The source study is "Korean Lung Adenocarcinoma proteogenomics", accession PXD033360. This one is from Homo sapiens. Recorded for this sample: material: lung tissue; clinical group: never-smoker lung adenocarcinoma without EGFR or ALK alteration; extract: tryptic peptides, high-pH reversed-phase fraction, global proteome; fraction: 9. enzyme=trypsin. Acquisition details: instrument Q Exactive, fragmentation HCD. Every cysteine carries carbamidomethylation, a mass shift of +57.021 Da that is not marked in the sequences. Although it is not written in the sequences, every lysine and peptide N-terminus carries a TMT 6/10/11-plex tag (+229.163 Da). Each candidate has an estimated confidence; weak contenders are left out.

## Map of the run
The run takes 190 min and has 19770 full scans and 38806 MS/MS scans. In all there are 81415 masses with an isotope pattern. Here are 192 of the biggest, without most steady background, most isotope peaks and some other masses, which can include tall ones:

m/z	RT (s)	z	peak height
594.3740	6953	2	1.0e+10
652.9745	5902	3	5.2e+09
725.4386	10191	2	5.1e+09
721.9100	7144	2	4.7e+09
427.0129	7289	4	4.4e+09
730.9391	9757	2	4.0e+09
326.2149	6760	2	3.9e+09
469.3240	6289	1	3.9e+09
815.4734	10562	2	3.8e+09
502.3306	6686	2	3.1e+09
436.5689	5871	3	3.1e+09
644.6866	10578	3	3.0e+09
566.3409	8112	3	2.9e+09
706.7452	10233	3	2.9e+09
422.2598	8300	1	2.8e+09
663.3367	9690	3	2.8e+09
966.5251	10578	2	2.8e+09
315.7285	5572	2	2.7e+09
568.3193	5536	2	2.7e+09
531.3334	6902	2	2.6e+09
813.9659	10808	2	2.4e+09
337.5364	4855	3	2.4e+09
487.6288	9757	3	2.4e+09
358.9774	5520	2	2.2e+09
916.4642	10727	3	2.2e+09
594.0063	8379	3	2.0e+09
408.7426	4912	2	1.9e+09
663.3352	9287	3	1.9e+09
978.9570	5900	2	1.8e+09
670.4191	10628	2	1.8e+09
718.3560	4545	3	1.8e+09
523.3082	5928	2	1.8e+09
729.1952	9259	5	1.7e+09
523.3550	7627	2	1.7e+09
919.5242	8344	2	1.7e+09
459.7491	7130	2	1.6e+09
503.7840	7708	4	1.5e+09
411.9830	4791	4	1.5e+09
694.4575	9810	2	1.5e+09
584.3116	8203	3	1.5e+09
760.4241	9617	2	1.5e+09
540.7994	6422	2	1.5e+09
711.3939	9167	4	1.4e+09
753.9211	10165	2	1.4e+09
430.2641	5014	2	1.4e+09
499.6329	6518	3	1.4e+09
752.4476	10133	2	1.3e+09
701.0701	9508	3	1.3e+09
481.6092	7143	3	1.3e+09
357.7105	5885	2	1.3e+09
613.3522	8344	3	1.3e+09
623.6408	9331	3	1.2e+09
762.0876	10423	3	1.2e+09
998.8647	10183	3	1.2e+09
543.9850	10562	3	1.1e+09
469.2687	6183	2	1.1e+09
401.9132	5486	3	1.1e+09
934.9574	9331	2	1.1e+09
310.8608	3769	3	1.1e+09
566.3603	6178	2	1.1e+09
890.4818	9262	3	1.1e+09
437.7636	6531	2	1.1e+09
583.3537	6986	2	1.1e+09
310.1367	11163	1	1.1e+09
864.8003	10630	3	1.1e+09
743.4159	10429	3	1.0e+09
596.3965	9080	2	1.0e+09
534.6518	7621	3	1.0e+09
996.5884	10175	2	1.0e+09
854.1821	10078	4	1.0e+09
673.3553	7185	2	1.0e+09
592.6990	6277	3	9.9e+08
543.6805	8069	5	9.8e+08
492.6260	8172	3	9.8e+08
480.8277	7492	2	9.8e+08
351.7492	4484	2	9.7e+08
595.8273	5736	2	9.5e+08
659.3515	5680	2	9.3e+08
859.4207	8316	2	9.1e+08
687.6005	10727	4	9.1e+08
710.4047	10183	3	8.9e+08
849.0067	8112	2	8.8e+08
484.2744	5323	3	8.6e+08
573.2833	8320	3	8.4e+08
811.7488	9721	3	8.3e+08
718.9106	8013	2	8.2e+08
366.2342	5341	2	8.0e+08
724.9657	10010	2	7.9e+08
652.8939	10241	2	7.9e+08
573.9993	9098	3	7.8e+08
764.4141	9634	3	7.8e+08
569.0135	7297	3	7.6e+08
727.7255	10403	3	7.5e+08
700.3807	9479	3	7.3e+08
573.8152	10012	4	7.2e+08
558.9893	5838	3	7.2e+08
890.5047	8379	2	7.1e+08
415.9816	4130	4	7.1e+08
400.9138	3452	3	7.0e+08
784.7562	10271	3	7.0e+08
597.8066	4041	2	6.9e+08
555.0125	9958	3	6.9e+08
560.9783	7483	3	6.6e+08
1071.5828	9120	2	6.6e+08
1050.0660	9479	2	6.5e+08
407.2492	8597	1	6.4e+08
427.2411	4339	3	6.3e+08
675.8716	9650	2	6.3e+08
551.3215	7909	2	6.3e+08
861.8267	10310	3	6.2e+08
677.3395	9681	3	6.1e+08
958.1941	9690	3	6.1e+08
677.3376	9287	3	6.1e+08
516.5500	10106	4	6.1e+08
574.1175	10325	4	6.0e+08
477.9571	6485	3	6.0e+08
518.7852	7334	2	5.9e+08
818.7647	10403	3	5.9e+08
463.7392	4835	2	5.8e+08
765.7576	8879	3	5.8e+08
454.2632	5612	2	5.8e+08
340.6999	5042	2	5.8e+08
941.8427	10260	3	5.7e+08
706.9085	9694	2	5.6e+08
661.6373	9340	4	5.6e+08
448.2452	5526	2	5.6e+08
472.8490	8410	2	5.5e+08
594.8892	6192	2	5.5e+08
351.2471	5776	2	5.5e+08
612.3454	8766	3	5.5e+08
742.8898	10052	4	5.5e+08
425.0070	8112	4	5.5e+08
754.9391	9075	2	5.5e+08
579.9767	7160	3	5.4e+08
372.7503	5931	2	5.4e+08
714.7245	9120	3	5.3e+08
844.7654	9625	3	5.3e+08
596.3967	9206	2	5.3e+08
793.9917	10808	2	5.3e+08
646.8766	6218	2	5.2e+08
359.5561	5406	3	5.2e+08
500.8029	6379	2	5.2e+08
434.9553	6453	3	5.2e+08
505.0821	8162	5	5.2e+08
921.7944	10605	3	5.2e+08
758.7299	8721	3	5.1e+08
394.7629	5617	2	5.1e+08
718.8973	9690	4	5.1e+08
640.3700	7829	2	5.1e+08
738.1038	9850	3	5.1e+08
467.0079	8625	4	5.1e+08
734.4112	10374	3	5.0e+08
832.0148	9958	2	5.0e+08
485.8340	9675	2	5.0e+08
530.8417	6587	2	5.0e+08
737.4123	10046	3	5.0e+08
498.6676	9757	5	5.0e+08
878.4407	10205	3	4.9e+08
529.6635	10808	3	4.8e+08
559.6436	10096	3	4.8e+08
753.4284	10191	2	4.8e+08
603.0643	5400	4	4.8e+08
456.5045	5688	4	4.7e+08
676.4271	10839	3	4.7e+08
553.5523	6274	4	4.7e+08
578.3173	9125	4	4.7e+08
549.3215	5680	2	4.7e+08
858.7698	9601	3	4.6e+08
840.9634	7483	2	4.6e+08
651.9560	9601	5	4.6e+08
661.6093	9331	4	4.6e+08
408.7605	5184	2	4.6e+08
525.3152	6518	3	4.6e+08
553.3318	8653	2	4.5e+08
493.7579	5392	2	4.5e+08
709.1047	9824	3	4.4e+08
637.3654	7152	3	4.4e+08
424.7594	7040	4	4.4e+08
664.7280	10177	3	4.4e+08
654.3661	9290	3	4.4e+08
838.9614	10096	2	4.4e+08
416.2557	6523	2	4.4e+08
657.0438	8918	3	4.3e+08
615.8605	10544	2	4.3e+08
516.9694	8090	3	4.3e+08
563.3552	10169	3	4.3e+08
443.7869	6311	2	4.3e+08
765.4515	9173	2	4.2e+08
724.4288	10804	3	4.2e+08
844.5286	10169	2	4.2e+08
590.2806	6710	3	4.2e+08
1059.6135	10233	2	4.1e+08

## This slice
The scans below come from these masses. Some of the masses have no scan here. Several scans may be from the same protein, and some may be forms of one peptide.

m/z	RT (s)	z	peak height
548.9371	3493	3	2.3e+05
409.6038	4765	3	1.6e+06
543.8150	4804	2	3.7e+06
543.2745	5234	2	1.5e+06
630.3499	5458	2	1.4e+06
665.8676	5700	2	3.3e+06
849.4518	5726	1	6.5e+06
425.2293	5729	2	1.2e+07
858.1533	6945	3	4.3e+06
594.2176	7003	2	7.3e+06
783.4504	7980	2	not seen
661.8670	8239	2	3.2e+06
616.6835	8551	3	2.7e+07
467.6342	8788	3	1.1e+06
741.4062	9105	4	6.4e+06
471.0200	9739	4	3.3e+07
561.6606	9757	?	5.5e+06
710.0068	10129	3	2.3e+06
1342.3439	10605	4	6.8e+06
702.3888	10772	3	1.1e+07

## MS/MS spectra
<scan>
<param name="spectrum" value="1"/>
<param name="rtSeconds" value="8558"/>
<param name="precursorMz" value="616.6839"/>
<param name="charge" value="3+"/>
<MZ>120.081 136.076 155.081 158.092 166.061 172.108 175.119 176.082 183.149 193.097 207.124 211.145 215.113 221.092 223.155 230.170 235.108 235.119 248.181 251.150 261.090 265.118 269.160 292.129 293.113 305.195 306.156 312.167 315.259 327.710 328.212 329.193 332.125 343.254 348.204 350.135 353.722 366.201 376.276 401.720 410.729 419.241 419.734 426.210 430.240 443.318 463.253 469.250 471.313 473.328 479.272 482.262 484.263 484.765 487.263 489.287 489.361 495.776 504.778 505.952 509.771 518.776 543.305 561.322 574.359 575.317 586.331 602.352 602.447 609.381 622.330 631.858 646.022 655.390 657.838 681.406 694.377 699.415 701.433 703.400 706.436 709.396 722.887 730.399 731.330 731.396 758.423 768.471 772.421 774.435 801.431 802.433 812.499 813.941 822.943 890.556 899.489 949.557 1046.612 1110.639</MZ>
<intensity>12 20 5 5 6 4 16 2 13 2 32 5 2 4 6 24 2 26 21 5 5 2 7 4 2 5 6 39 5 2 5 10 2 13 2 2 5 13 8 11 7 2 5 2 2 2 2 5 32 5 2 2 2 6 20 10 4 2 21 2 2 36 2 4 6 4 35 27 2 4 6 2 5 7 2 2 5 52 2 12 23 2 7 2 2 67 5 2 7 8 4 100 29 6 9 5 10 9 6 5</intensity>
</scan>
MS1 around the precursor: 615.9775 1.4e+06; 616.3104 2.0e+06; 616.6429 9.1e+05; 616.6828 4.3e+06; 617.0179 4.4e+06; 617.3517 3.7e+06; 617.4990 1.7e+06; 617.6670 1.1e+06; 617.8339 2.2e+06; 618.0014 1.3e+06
Assignment: LQMEAPHIIVGTPGR
Confidence: secure
Runners-up: none
Ion assignments: 175.119 [y1]; 329.193 [y3]; 430.240 [y4]; 487.263 [y5]; 586.331 [y6]; 699.415 [y7]; 812.499 [y8]; 949.557 [y9]; 1046.612 [y10]; 343.254 [b1]; 471.313 [b2]; 602.352 [b3]; 731.396 [b4]; 802.433 [b5]; 899.489 [b6]; 518.776 [b7^2]; 575.317 [b8^2]; 631.858 [b9^2]; 158.092 [y1-NH3]; 215.113 [y2-NH3]; 312.167 [y3-NH3]; 469.250 [y5-H2O]; 509.771 [b7-H2O^2]; 315.259 [a1]; 443.318 [a2]; 574.359 [a3]; 703.400 [a4]; 774.435 [a5]; 155.081 [int PG]; 207.124 [int PH-CO]; 223.155 [int HI-CO]; 235.119 [int PH]; 251.150 [int HI]; 261.090 [int ME]; 306.156 [int APH]; 332.125 [int MEA]; 348.204 [int PHI]; 419.241 [int APHI]; 230.170 [whole tag]

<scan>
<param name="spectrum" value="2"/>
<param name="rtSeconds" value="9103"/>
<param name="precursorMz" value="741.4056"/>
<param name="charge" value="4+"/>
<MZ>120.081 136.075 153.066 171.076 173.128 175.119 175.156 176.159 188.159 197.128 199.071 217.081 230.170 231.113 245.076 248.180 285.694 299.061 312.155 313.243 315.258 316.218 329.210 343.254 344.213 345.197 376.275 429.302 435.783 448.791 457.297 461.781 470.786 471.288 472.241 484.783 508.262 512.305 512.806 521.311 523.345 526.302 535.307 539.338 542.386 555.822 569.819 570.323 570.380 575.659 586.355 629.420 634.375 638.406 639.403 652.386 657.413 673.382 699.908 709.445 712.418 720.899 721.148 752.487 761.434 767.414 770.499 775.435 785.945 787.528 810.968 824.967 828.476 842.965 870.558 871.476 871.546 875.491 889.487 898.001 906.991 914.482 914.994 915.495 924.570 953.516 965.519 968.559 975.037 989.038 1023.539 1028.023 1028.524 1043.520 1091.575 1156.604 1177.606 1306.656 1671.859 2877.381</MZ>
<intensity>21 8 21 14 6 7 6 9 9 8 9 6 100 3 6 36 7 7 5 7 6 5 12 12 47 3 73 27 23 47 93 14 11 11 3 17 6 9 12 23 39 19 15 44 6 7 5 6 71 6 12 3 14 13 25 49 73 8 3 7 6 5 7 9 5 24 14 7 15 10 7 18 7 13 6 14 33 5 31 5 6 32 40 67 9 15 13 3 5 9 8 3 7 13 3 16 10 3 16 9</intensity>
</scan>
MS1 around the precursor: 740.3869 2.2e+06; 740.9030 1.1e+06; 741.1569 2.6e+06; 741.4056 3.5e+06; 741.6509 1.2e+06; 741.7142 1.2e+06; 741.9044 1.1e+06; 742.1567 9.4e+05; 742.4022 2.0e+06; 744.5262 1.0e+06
Assignment: NIISLM(ox)DTSGNGKLEFDEFK isolated at M+1
Confidence: secure
Runners-up: none
Ion assignments: 376.275 [y1]; 523.345 [y2]; 652.386 [y3]; 767.414 [y4]; 914.482 [y5]; 1043.520 [y6]; 1156.604 [y7]; 785.945 [y9^2]; 842.965 [y10^2]; 871.476 [y11^2]; 914.994 [y12^2]; 965.519 [y13^2]; 344.213 [b1]; 457.297 [b2]; 570.380 [b3]; 657.413 [b4]; 770.499 [b5]; 634.375 [y3-H2O]; 639.403 [b4-H2O]; 752.487 [b5-H2O]; 968.559 [b7-CH4SO]; 316.218 [a1]; 429.302 [a2]; 542.386 [a3]; 629.420 [a4]; 199.071 [int DT-H2O]; 217.081 [int DT]; 245.076 [int DE]; 120.081 [immonium F]; 230.170 [whole tag]; 915.495 [y12^2 13C]

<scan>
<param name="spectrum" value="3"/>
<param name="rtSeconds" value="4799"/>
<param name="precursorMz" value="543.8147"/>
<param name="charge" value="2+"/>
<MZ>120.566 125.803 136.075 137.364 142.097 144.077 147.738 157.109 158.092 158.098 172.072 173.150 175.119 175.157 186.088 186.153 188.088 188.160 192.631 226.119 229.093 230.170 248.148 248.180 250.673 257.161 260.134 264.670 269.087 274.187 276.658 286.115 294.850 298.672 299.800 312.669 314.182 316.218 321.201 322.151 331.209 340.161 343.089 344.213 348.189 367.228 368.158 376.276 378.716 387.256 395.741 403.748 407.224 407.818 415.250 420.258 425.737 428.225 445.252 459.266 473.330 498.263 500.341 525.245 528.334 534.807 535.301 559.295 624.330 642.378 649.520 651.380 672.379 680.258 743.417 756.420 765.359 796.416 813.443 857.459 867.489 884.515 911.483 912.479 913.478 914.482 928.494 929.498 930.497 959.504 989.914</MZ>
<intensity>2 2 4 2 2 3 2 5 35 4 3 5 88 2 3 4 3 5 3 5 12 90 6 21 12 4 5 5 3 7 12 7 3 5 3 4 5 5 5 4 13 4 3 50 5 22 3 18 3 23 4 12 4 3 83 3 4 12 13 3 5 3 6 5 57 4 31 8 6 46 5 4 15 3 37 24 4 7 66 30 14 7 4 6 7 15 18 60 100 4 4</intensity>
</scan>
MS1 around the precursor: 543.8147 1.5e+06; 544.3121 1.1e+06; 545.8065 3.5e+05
Assignment: NAINNGVR
Confidence: secure
Runners-up: none
Ion assignments: 175.119 [y1]; 274.187 [y2]; 331.209 [y3]; 445.252 [y4]; 559.295 [y5]; 672.379 [y6]; 743.417 [y7]; 344.213 [b1]; 415.250 [b2]; 528.334 [b3]; 642.378 [b4]; 756.420 [b5]; 813.443 [b6]; 157.109 [y1-H2O]; 158.092 [y1-NH3]; 257.161 [y2-NH3]; 314.182 [y3-NH3]; 428.225 [y4-NH3]; 796.416 [b6-NH3]; 316.218 [a1]; 387.256 [a2]; 500.341 [a3]; 534.807 [precursor-H2O^2]; 535.301 [precursor-NH3^2]; 144.077 [int NG-CO]; 172.072 [int NG]; 229.093 [int NN]; 286.115 [int NNG]; 230.170 [whole tag]

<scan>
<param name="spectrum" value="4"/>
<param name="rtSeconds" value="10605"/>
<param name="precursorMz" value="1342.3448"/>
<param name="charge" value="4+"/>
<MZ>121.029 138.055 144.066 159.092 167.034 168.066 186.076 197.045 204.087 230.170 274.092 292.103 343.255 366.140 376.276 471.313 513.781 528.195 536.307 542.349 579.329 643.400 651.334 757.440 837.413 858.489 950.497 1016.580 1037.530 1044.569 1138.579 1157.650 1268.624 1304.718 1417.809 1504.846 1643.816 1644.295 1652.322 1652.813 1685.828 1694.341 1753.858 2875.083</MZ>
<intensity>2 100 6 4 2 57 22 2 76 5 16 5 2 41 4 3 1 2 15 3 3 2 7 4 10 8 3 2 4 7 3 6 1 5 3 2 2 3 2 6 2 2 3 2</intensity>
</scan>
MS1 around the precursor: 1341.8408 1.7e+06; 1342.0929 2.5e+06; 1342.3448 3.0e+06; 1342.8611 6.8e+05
Assignment: IQATNTWLFLSSCNGNETSLWDCK carrying about 2061 Da of N-glycan of unsettled composition, taking the precursor as the M+2 isotope peak
Confidence: probable
Runners-up: none
Ion assignments: 376.276 [y1]; 536.307 [y2]; 651.334 [y3]; 837.413 [y4]; 950.497 [y5]; 1037.530 [y6]; 1138.579 [y7]; 343.255 [b1]; 471.313 [b2]; 542.349 [b3]; 643.400 [b4]; 757.440 [b5]; 858.489 [b6]; 1044.569 [b7]; 1157.650 [b8]; 1304.718 [b9]; 1417.809 [b10]; 1504.846 [b11]; 1016.580 [a7]; 138.055 [oxonium HexNAc fragment]; 144.066 [oxonium HexNAc fragment]; 168.066 [oxonium HexNAc-2H2O]; 186.076 [oxonium HexNAc-H2O]; 204.087 [oxonium HexNAc]; 366.140 [oxonium HexHexNAc]; 528.195 [oxonium Hex2HexNAc]; 1652.322 [Y0^2]; 1753.858 [Y1^2]; 159.092 [immonium W]; 230.170 [whole tag]; 1652.813 [Y0^2 13C]

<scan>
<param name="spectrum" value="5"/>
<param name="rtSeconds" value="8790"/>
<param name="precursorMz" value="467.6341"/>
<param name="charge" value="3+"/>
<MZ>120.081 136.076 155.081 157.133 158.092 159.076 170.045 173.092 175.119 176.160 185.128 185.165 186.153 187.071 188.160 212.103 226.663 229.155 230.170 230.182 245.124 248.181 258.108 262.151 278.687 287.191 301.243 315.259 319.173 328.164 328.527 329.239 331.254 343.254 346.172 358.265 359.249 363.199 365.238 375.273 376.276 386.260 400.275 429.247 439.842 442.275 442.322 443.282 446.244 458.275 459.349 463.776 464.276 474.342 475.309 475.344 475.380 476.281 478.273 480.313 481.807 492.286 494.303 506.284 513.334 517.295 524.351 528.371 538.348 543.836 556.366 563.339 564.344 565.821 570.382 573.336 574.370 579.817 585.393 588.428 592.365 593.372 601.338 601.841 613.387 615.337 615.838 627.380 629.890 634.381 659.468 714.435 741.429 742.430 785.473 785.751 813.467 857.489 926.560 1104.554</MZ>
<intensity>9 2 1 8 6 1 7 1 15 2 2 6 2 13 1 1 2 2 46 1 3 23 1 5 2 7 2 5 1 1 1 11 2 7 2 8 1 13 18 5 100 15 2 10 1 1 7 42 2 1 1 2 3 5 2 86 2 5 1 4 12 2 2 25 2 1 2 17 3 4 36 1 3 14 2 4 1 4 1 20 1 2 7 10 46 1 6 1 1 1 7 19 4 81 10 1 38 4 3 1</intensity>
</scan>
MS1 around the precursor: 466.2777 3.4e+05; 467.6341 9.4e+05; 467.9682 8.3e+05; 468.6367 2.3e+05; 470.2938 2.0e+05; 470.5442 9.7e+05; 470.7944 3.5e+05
Assignment: GVGLGEALVK
Confidence: secure
Runners-up: none
Ion assignments: 376.276 [y1]; 475.344 [y2]; 588.428 [y3]; 659.468 [y4]; 287.191 [b1]; 386.260 [b2]; 443.282 [b3]; 556.366 [b4]; 613.387 [b5]; 742.430 [b6]; 813.467 [b7]; 926.560 [b8]; 359.249 [y1-NH3]; 358.265 [a2]; 528.371 [a4]; 585.393 [a5]; 714.435 [a6]; 785.473 [a7]; 157.133 [int AL-CO]; 159.076 [int GE-CO]; 185.128 [int AL]; 187.071 [int GE]; 258.108 [int GEA]; 230.170 [whole tag]

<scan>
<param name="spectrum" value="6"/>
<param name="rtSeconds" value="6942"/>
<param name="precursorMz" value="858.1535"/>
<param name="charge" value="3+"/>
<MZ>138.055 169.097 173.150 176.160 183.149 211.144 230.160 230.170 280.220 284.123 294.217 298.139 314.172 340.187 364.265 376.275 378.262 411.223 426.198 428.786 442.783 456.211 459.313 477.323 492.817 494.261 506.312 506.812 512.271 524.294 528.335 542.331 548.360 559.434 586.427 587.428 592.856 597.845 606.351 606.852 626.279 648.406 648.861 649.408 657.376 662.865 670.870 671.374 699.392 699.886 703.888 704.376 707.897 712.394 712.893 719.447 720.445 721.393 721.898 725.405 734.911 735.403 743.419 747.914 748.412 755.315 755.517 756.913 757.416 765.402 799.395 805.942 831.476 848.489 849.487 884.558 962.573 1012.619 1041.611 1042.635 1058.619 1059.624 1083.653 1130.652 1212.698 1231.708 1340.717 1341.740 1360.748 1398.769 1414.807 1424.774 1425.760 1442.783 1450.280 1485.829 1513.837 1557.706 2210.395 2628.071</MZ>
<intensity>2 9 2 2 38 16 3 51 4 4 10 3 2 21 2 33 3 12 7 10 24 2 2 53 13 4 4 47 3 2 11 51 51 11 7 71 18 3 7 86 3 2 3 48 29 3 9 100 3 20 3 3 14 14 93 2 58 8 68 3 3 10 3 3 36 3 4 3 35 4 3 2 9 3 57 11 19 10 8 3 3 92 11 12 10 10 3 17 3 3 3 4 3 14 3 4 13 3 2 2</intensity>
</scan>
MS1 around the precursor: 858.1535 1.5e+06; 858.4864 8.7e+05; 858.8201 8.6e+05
Assignment: KPAEQAEETAPIEATATK
Confidence: secure
Runners-up: none
Ion assignments: 376.275 [y1]; 477.323 [y2]; 548.360 [y3]; 649.408 [y4]; 720.445 [y5]; 849.487 [y6]; 962.573 [y7]; 1059.624 [y8]; 1130.652 [y9]; 1231.708 [y10]; 1360.748 [y11]; 587.428 [b1]; 294.217 [b1^2]; 755.517 [b3]; 378.262 [b3^2]; 884.558 [b4]; 442.783 [b4^2]; 1012.619 [b5]; 506.812 [b5^2]; 1083.653 [b6]; 542.331 [b6^2]; 1212.698 [b7]; 606.852 [b7^2]; 1341.740 [b8]; 671.374 [b8^2]; 1442.783 [b9]; 721.898 [b9^2]; 1513.837 [b10]; 757.416 [b10^2]; 805.942 [b11^2]; 459.313 [y2-H2O]; 230.160 [y2-H2O^2]; 831.476 [y6-H2O]; 1041.611 [y8-H2O]; 597.845 [b7-H2O^2]; 662.865 [b8-NH3^2]; 1424.774 [b9-H2O]; 1425.760 [b9-NH3]; 712.893 [b9-H2O^2]; 748.412 [b10-H2O^2]; 559.434 [a1]; 1485.829 [a10]; 169.097 [int PA]; 183.149 [int PI-CO]; 211.144 [int PI]; 298.139 [int PAE]; 314.172 [int IEA]; 340.187 [int PIE]; 411.223 [int APIE]; 426.198 [int PAEQ]; 512.271 [int PIEAT]; 626.279 [int PAEQAE]; 230.170 [whole tag]

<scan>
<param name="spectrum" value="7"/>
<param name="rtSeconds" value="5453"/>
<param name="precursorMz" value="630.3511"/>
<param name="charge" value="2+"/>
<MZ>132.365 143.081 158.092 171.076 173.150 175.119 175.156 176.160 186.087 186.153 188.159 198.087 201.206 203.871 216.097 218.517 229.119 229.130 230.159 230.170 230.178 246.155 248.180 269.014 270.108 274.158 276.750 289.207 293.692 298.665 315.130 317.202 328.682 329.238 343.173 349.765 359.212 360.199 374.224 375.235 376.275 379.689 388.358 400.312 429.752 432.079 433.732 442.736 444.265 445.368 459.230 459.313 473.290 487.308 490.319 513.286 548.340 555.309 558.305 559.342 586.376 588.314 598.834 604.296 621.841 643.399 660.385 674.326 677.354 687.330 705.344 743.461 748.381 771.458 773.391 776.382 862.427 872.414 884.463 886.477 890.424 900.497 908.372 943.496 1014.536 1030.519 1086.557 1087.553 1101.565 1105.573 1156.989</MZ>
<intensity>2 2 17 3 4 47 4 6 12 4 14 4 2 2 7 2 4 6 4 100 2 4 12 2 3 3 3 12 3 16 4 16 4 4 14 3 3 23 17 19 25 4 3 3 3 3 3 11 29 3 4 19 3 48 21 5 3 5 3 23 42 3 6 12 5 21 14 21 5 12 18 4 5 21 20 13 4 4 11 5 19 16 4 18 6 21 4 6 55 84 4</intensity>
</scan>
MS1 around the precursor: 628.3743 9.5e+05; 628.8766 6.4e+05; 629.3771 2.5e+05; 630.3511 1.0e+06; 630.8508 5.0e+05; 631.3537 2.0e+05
Assignment: SGLVGQENAR
Confidence: secure
Runners-up: none
Ion assignments: 175.119 [y1]; 246.155 [y2]; 360.199 [y3]; 674.326 [y6]; 773.391 [y7]; 886.477 [y8]; 943.496 [y9]; 317.202 [b1]; 374.224 [b2]; 487.308 [b3]; 586.376 [b4]; 643.399 [b5]; 771.458 [b6]; 900.497 [b7]; 1014.536 [b8]; 158.092 [y1-NH3]; 229.130 [y2-NH3]; 343.173 [y3-NH3]; 289.207 [a1]; 459.313 [a3]; 743.461 [a6]; 621.841 [precursor-NH3^2]; 315.130 [int GQE]; 230.170 [whole tag]

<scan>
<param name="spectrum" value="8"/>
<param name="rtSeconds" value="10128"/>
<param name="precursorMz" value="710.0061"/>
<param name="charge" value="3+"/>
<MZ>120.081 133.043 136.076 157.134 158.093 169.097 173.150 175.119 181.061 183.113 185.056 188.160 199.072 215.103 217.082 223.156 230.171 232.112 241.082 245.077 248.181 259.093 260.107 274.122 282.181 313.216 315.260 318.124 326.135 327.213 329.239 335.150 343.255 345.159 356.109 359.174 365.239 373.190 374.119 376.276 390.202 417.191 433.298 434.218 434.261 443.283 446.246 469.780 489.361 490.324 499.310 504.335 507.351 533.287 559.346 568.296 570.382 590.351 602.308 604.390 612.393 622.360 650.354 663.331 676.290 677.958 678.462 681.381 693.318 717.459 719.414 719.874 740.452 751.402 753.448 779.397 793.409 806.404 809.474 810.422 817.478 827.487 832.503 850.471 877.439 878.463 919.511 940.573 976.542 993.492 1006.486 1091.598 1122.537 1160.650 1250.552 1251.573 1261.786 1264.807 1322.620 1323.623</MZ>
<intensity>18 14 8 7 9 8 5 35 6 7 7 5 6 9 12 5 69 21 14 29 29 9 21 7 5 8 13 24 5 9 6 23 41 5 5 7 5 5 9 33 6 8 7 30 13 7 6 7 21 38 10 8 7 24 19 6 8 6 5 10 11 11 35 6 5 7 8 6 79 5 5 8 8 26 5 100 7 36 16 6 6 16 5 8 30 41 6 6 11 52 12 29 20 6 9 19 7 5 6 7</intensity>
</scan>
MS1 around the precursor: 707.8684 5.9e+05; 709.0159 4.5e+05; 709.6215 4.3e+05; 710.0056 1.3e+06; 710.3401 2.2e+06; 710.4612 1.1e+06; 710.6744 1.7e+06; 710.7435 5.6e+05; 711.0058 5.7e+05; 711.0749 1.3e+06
Assignment: LFCEVDEEAICVVCR
Confidence: secure
Runners-up: none
Ion assignments: 175.119 [y1]; 335.150 [y2]; 434.218 [y3]; 533.287 [y4]; 693.318 [y5]; 806.404 [y6]; 877.439 [y7]; 1006.486 [y8]; 1250.552 [y10]; 343.255 [b1]; 490.324 [b2]; 650.354 [b3]; 779.397 [b4]; 878.463 [b5]; 993.492 [b6]; 1122.537 [b7]; 1251.573 [b8]; 1322.620 [b9]; 158.093 [y1-NH3]; 318.124 [y2-NH3]; 417.191 [y3-NH3]; 676.290 [y5-NH3]; 315.260 [a1]; 622.360 [a3]; 751.402 [a4]; 850.471 [a5]; 215.103 [int VD]; 217.082 [int DE-CO]; 232.112 [int CV-CO]; 241.082 [int EE-H2O]; 245.077 [int DE]; 259.093 [int EE]; 260.107 [int CV]; 274.122 [int IC]; 345.159 [int AIC]; 356.109 [int DEE-H2O]; 359.174 [int CVV]; 373.190 [int ICV]; 374.119 [int DEE]; 120.081 [immonium F]; 133.043 [immonium C(cam)]; 230.171 [whole tag]; 1323.623 [b9 13C]

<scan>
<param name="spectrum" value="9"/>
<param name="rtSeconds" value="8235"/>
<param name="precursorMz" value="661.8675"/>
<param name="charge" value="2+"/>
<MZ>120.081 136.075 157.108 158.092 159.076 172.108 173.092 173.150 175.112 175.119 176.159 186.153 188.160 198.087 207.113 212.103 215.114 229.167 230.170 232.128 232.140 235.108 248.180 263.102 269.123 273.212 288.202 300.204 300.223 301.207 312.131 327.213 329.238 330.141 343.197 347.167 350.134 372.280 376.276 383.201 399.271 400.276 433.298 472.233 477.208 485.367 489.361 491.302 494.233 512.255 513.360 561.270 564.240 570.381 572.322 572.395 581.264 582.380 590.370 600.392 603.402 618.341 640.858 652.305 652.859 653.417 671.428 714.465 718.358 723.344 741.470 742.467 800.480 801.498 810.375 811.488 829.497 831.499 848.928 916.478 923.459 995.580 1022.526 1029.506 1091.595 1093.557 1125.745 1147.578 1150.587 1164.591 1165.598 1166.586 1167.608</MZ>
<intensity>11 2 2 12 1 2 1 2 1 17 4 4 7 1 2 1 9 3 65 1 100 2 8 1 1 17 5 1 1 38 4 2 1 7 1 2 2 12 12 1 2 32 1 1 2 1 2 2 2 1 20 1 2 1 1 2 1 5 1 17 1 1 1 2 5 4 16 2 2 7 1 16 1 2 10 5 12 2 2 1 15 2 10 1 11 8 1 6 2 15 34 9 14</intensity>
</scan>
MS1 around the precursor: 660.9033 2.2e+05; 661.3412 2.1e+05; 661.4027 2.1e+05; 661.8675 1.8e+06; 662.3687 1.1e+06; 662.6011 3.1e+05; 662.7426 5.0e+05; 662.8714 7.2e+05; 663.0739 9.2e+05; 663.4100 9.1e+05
Assignment: AVVTAATMSSR
Confidence: secure
Runners-up: none
Ion assignments: 175.119 [y1]; 581.264 [y5]; 652.305 [y6]; 723.344 [y7]; 923.459 [y9]; 1022.526 [y10]; 301.207 [b1]; 400.276 [b2]; 600.392 [b4]; 671.428 [b5]; 742.467 [b6]; 157.108 [y1-H2O]; 158.092 [y1-NH3]; 564.240 [y5-NH3]; 582.380 [b4-H2O]; 653.417 [b5-H2O]; 273.212 [a1]; 372.280 [a2]; 572.395 [a4]; 714.465 [a6]; 652.859 [precursor-H2O^2]; 343.197 [int VTAA]; 230.170 [whole tag]

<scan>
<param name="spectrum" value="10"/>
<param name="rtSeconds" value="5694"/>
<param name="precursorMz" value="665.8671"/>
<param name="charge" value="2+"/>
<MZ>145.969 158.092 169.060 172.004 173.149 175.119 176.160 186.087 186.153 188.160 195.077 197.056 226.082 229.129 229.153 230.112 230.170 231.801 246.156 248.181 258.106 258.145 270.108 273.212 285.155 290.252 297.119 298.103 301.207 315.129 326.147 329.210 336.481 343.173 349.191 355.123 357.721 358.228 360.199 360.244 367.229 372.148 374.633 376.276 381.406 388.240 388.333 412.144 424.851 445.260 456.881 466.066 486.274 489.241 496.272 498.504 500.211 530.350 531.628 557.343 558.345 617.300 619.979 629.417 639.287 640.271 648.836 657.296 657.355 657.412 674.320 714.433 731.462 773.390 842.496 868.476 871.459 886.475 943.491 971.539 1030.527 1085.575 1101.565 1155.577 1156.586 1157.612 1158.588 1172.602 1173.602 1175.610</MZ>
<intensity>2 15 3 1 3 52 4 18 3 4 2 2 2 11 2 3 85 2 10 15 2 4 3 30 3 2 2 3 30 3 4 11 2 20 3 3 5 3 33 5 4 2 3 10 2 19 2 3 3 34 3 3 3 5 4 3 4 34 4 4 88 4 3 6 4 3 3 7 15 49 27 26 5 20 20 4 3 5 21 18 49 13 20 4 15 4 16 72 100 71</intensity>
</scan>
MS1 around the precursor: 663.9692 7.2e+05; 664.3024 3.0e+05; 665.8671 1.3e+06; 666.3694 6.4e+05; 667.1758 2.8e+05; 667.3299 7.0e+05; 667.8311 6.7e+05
Compared with scan 7, this peptide measures about 71.03 Da heavier. The peaks in common include scan 7's y1, y2, y3, y6, y7, y8 and y9. Shifted by that mass: that scan's b1 to 388.240 (b2 here), b2 to 445.260 (b3 here), b3 to 558.345 (b4 here), b4 to 657.412 (b5 here), b5 to 714.433 (b6 here).
Assignment: ASGLVGQENAR
Confidence: secure
Runners-up: none
Ion assignments: 175.119 [y1]; 246.156 [y2]; 360.199 [y3]; 489.241 [y4]; 617.300 [y5]; 674.320 [y6]; 773.390 [y7]; 886.475 [y8]; 943.491 [y9]; 1030.527 [y10]; 301.207 [b1]; 388.240 [b2]; 445.260 [b3]; 558.345 [b4]; 657.412 [b5]; 714.433 [b6]; 842.496 [b7]; 971.539 [b8]; 1085.575 [b9]; 158.092 [y1-NH3]; 229.129 [y2-NH3]; 343.173 [y3-NH3]; 657.296 [y6-NH3]; 273.212 [a1]; 360.244 [a2]; 530.350 [a4]; 629.417 [a5]; 657.355 [precursor-NH3^2]; 186.087 [int GQ]; 230.112 [int QE-CO]; 258.106 [int QE]; 258.145 [int SGL]; 285.155 [int VGQ]; 297.119 [int GQE-H2O]; 315.129 [int GQE]; 230.170 [whole tag]

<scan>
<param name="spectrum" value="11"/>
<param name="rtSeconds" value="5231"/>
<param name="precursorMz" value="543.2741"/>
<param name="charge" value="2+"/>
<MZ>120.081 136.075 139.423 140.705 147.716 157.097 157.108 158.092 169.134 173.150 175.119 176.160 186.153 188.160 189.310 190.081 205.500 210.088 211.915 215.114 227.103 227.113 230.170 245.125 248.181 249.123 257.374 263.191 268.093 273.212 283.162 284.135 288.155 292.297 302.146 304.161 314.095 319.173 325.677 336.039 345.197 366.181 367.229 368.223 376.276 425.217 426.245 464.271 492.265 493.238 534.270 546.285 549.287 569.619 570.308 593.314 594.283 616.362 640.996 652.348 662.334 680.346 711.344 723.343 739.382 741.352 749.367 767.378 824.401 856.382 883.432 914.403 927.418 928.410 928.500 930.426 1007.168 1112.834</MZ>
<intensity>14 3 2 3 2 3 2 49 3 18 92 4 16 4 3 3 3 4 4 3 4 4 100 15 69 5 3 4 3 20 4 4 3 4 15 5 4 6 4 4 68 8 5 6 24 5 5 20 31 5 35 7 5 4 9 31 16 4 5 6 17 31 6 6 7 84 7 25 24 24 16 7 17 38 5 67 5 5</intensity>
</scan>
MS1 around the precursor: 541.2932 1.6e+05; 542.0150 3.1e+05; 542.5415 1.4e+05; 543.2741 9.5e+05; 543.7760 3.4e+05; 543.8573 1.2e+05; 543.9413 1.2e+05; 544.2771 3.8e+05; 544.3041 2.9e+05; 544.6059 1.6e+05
Assignment: DFTSSGSR
Confidence: secure
Runners-up: none
Ion assignments: 175.119 [y1]; 319.173 [y3]; 493.238 [y5]; 594.283 [y6]; 741.352 [y7]; 345.197 [b1]; 492.265 [b2]; 593.314 [b3]; 680.346 [b4]; 767.378 [b5]; 824.401 [b6]; 157.108 [y1-H2O]; 158.092 [y1-NH3]; 245.125 [y2-NH3]; 302.146 [y3-NH3]; 723.343 [y7-H2O]; 662.334 [b4-H2O]; 749.367 [b5-H2O]; 464.271 [a2]; 652.348 [a4]; 739.382 [a5]; 534.270 [precursor-H2O^2]; 249.123 [int FT]; 120.081 [immonium F]; 230.170 [whole tag]

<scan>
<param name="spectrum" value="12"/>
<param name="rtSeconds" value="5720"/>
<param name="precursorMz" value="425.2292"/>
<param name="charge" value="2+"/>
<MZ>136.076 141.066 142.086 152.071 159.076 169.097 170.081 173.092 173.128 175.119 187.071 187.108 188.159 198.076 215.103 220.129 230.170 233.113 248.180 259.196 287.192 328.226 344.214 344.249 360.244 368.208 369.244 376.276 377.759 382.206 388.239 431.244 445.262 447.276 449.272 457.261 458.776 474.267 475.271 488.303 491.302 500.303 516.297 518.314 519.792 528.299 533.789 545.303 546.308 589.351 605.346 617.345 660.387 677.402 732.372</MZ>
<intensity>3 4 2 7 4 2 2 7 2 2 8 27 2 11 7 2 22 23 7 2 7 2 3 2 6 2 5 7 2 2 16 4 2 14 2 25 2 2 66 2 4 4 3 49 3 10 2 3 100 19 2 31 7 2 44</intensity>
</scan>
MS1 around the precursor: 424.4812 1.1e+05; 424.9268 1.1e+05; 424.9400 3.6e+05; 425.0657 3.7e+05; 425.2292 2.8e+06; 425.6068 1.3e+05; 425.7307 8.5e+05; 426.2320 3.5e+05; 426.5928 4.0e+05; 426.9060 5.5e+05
Assignment: GTSAADV
Confidence: secure
Runners-up: none
Ion assignments: 233.113 [y2]; 287.192 [b1]; 388.239 [b2]; 475.271 [b3]; 546.308 [b4]; 617.345 [b5]; 732.372 [b6]; 215.103 [y2-H2O]; 457.261 [b3-H2O]; 528.299 [b4-H2O]; 259.196 [a1]; 360.244 [a2]; 447.276 [a3]; 518.314 [a4]; 589.351 [a5]; 141.066 [int SA-H2O]; 159.076 [int SA]; 187.071 [int AD]; 230.170 [whole tag]

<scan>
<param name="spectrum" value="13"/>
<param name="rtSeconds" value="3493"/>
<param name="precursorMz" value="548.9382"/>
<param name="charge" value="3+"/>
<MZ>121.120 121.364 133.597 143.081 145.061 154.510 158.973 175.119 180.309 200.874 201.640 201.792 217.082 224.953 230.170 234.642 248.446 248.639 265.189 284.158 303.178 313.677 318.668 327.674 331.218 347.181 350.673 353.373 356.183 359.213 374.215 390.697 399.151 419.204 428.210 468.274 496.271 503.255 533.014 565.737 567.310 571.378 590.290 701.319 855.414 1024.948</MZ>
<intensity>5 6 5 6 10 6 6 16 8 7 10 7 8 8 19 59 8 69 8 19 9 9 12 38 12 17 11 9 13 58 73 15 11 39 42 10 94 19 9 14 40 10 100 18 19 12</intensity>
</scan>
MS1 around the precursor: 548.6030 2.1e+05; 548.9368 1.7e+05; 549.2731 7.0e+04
Assignment: unknown
A peptide near this m/z would explain some peaks: EHASGSGAQSEAAGR, 3+, precursor 548.60. Ions: 175.119 [y1]; 303.178 [y3]; 374.215 [y4]; 496.271 [b2]; 503.255 [y5]; 567.310 [b3]; 590.290 [y6]; 855.414 [b7]

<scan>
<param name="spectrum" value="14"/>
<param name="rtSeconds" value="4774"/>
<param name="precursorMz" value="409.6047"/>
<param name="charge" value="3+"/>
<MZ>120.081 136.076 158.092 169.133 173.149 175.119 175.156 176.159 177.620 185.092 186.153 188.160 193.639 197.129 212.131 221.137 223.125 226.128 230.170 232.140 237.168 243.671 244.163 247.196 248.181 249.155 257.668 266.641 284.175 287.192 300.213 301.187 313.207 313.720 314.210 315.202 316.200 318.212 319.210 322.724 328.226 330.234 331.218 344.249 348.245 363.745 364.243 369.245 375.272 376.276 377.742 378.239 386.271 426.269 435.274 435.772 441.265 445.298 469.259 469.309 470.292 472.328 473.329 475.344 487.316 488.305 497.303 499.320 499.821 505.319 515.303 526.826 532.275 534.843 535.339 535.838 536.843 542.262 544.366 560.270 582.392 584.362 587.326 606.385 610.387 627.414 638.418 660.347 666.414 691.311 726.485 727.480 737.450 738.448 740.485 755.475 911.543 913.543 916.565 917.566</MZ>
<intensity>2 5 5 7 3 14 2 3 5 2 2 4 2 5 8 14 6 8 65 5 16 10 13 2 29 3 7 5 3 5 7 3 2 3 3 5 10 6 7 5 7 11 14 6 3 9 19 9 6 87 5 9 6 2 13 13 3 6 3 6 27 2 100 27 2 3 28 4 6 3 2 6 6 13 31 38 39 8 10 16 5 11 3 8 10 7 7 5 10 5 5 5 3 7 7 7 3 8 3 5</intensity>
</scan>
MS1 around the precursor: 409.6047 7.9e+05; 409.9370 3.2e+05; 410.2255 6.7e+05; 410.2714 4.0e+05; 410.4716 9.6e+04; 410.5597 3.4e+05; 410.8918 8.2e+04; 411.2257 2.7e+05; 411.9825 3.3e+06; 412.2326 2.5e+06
Assignment: TRPVAPK
Confidence: secure
Runners-up: none
Ion assignments: 376.276 [y1]; 473.329 [y2]; 237.168 [y2^2]; 544.366 [y3]; 740.485 [y5]; 331.218 [b1]; 487.316 [b2]; 244.163 [b2^2]; 377.742 [b5^2]; 426.269 [b6^2]; 469.309 [b2-H2O]; 470.292 [b2-NH3]; 284.175 [b3-NH3^2]; 666.414 [b4-NH3]; 737.450 [b5-NH3]; 230.170 [whole tag]

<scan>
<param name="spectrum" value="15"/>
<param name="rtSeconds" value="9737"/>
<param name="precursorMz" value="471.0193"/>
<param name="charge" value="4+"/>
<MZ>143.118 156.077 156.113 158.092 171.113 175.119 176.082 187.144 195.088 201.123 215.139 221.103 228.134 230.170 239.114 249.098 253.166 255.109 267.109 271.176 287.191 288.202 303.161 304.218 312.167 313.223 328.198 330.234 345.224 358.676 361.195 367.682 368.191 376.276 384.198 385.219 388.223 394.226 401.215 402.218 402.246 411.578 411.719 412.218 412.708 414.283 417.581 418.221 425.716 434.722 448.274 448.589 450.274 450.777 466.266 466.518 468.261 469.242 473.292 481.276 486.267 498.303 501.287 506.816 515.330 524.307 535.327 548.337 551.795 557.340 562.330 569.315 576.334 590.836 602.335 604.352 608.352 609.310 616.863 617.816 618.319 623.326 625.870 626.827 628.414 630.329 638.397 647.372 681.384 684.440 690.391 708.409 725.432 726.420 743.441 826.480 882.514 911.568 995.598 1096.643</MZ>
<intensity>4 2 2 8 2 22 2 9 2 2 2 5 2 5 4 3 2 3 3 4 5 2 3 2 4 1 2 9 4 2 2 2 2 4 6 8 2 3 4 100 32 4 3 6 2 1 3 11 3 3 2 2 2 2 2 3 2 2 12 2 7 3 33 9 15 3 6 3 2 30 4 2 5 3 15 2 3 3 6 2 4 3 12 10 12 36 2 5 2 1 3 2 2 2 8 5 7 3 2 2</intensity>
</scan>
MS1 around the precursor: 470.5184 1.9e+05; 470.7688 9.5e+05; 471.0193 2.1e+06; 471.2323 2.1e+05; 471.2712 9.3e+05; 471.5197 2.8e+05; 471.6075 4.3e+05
Assignment: GDVEHTIRDILGGIR isolated at M+1
Confidence: secure
Runners-up: none
Ion assignments: 175.119 [y1]; 288.202 [y2]; 345.224 [y3]; 402.246 [y4]; 515.330 [y5]; 628.414 [y6]; 743.441 [y7]; 450.274 [y8^2]; 506.816 [y9^2]; 557.340 [y10^2]; 625.870 [y11^2]; 417.581 [y11^3]; 690.391 [y12^2]; 287.191 [b1]; 402.218 [b2]; 501.287 [b3]; 630.329 [b4]; 384.198 [b5^2]; 434.722 [b6^2]; 569.315 [b8^2]; 626.827 [b9^2]; 418.221 [b9^3]; 158.092 [y1-NH3]; 271.176 [y2-NH3]; 328.198 [y3-NH3]; 385.219 [y4-NH3]; 498.303 [y5-NH3]; 725.432 [y7-H2O]; 726.420 [y7-NH3]; 882.514 [y8-NH3]; 995.598 [y9-NH3]; 1096.643 [y10-NH3]; 548.337 [y10-H2O^2]; 616.863 [y11-H2O^2]; 681.384 [y12-H2O^2]; 425.716 [b6-H2O^2]; 617.816 [b9-H2O^2]; 618.319 [b9-NH3^2]; 473.292 [a3]; 602.335 [a4]; 466.266 [precursor-H2O^4]; 143.118 [int LG-CO]; 171.113 [int LG]; 187.144 [int TI-CO]; 215.139 [int TI]; 221.103 [int HT-H2O]; 228.134 [int LGG]; 239.114 [int HT]; 249.098 [int EH-H2O]; 267.109 [int EH]; 486.267 [int TIRD]; 230.170 [whole tag]; 450.777 [y8^2 13C]; 466.518 [precursor-H2O^4 13C]

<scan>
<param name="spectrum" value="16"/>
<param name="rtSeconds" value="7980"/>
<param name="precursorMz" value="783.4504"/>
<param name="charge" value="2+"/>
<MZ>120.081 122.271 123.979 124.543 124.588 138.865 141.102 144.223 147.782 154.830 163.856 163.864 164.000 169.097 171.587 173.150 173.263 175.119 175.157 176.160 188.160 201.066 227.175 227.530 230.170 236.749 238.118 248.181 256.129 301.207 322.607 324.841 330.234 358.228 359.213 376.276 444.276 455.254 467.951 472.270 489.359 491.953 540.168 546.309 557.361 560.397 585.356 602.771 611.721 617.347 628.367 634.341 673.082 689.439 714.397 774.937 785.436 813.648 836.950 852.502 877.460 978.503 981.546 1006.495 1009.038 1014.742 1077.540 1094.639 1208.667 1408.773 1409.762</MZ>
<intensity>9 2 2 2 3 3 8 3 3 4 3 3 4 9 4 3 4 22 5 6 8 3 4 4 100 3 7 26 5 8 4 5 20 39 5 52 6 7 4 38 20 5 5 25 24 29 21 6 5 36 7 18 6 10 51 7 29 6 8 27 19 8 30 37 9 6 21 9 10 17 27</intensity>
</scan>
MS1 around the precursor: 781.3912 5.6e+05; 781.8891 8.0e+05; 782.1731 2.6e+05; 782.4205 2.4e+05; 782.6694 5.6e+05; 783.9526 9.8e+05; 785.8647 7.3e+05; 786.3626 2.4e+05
Assignment: QNIEYEALK
Confidence: secure
Runners-up: none
Ion assignments: 376.276 [y1]; 489.359 [y2]; 560.397 [y3]; 689.439 [y4]; 852.502 [y5]; 981.546 [y6]; 1208.667 [y8]; 358.228 [b1]; 472.270 [b2]; 585.356 [b3]; 714.397 [b4]; 877.460 [b5]; 1006.495 [b6]; 1077.540 [b7]; 330.234 [a1]; 444.276 [a2]; 557.361 [a3]; 978.503 [a6]; 774.937 [precursor-NH3^2]; 230.170 [whole tag]

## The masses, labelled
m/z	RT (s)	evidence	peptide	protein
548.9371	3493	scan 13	no label	-
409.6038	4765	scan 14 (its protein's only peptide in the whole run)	TRPVAPK	PBX2 (rests on one peptide)
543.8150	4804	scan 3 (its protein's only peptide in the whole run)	NAINNGVR	LECT2 (rests on one peptide)
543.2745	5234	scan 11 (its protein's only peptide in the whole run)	DFTSSGSR	MCUR1 (rests on one peptide)
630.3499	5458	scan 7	SGLVGQENAR	RUVBL1
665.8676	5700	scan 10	ASGLVGQENAR	RUVBL1
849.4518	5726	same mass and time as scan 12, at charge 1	GTSAADV	PITPNB
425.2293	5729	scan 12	GTSAADV	PITPNB
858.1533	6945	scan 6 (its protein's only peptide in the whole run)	KPAEQAEETAPIEATATK	CHCHD4 (rests on one peptide)
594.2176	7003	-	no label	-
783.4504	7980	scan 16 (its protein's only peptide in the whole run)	QNIEYEALK	IFT74 (rests on one peptide)
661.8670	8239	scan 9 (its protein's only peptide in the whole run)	AVVTAATMSSR	GRM7 (rests on one peptide)
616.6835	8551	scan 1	LQMEAPHIIVGTPGR	EIF4A1
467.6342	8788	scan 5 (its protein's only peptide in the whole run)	GVGLGEALVK	RBM12B (rests on one peptide)
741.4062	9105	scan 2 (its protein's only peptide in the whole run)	NIISLM(ox)DTSGNGKLEFDEFK isolated at M+1	CAPN9 (rests on one peptide)
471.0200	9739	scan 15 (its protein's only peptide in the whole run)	GDVEHTIRDILGGIR isolated at M+1	GMPR2 (rests on one peptide)
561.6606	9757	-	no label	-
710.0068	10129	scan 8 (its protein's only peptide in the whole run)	LFCEVDEEAICVVCR	TRIM41 (rests on one peptide)
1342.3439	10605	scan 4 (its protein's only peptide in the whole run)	IQATNTWLFLSSCNGNETSLWDCK carrying about 2061 Da of N-glycan of unsettled composition, taking the precursor as the M+2 isotope peak	CD163 (rests on one peptide)
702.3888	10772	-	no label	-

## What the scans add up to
- Scans 7 and 10: 2 peptides of RuvB-like 1 (RUVBL1, Q9Y265). These scans cover residues 36-46 of its 456 residues.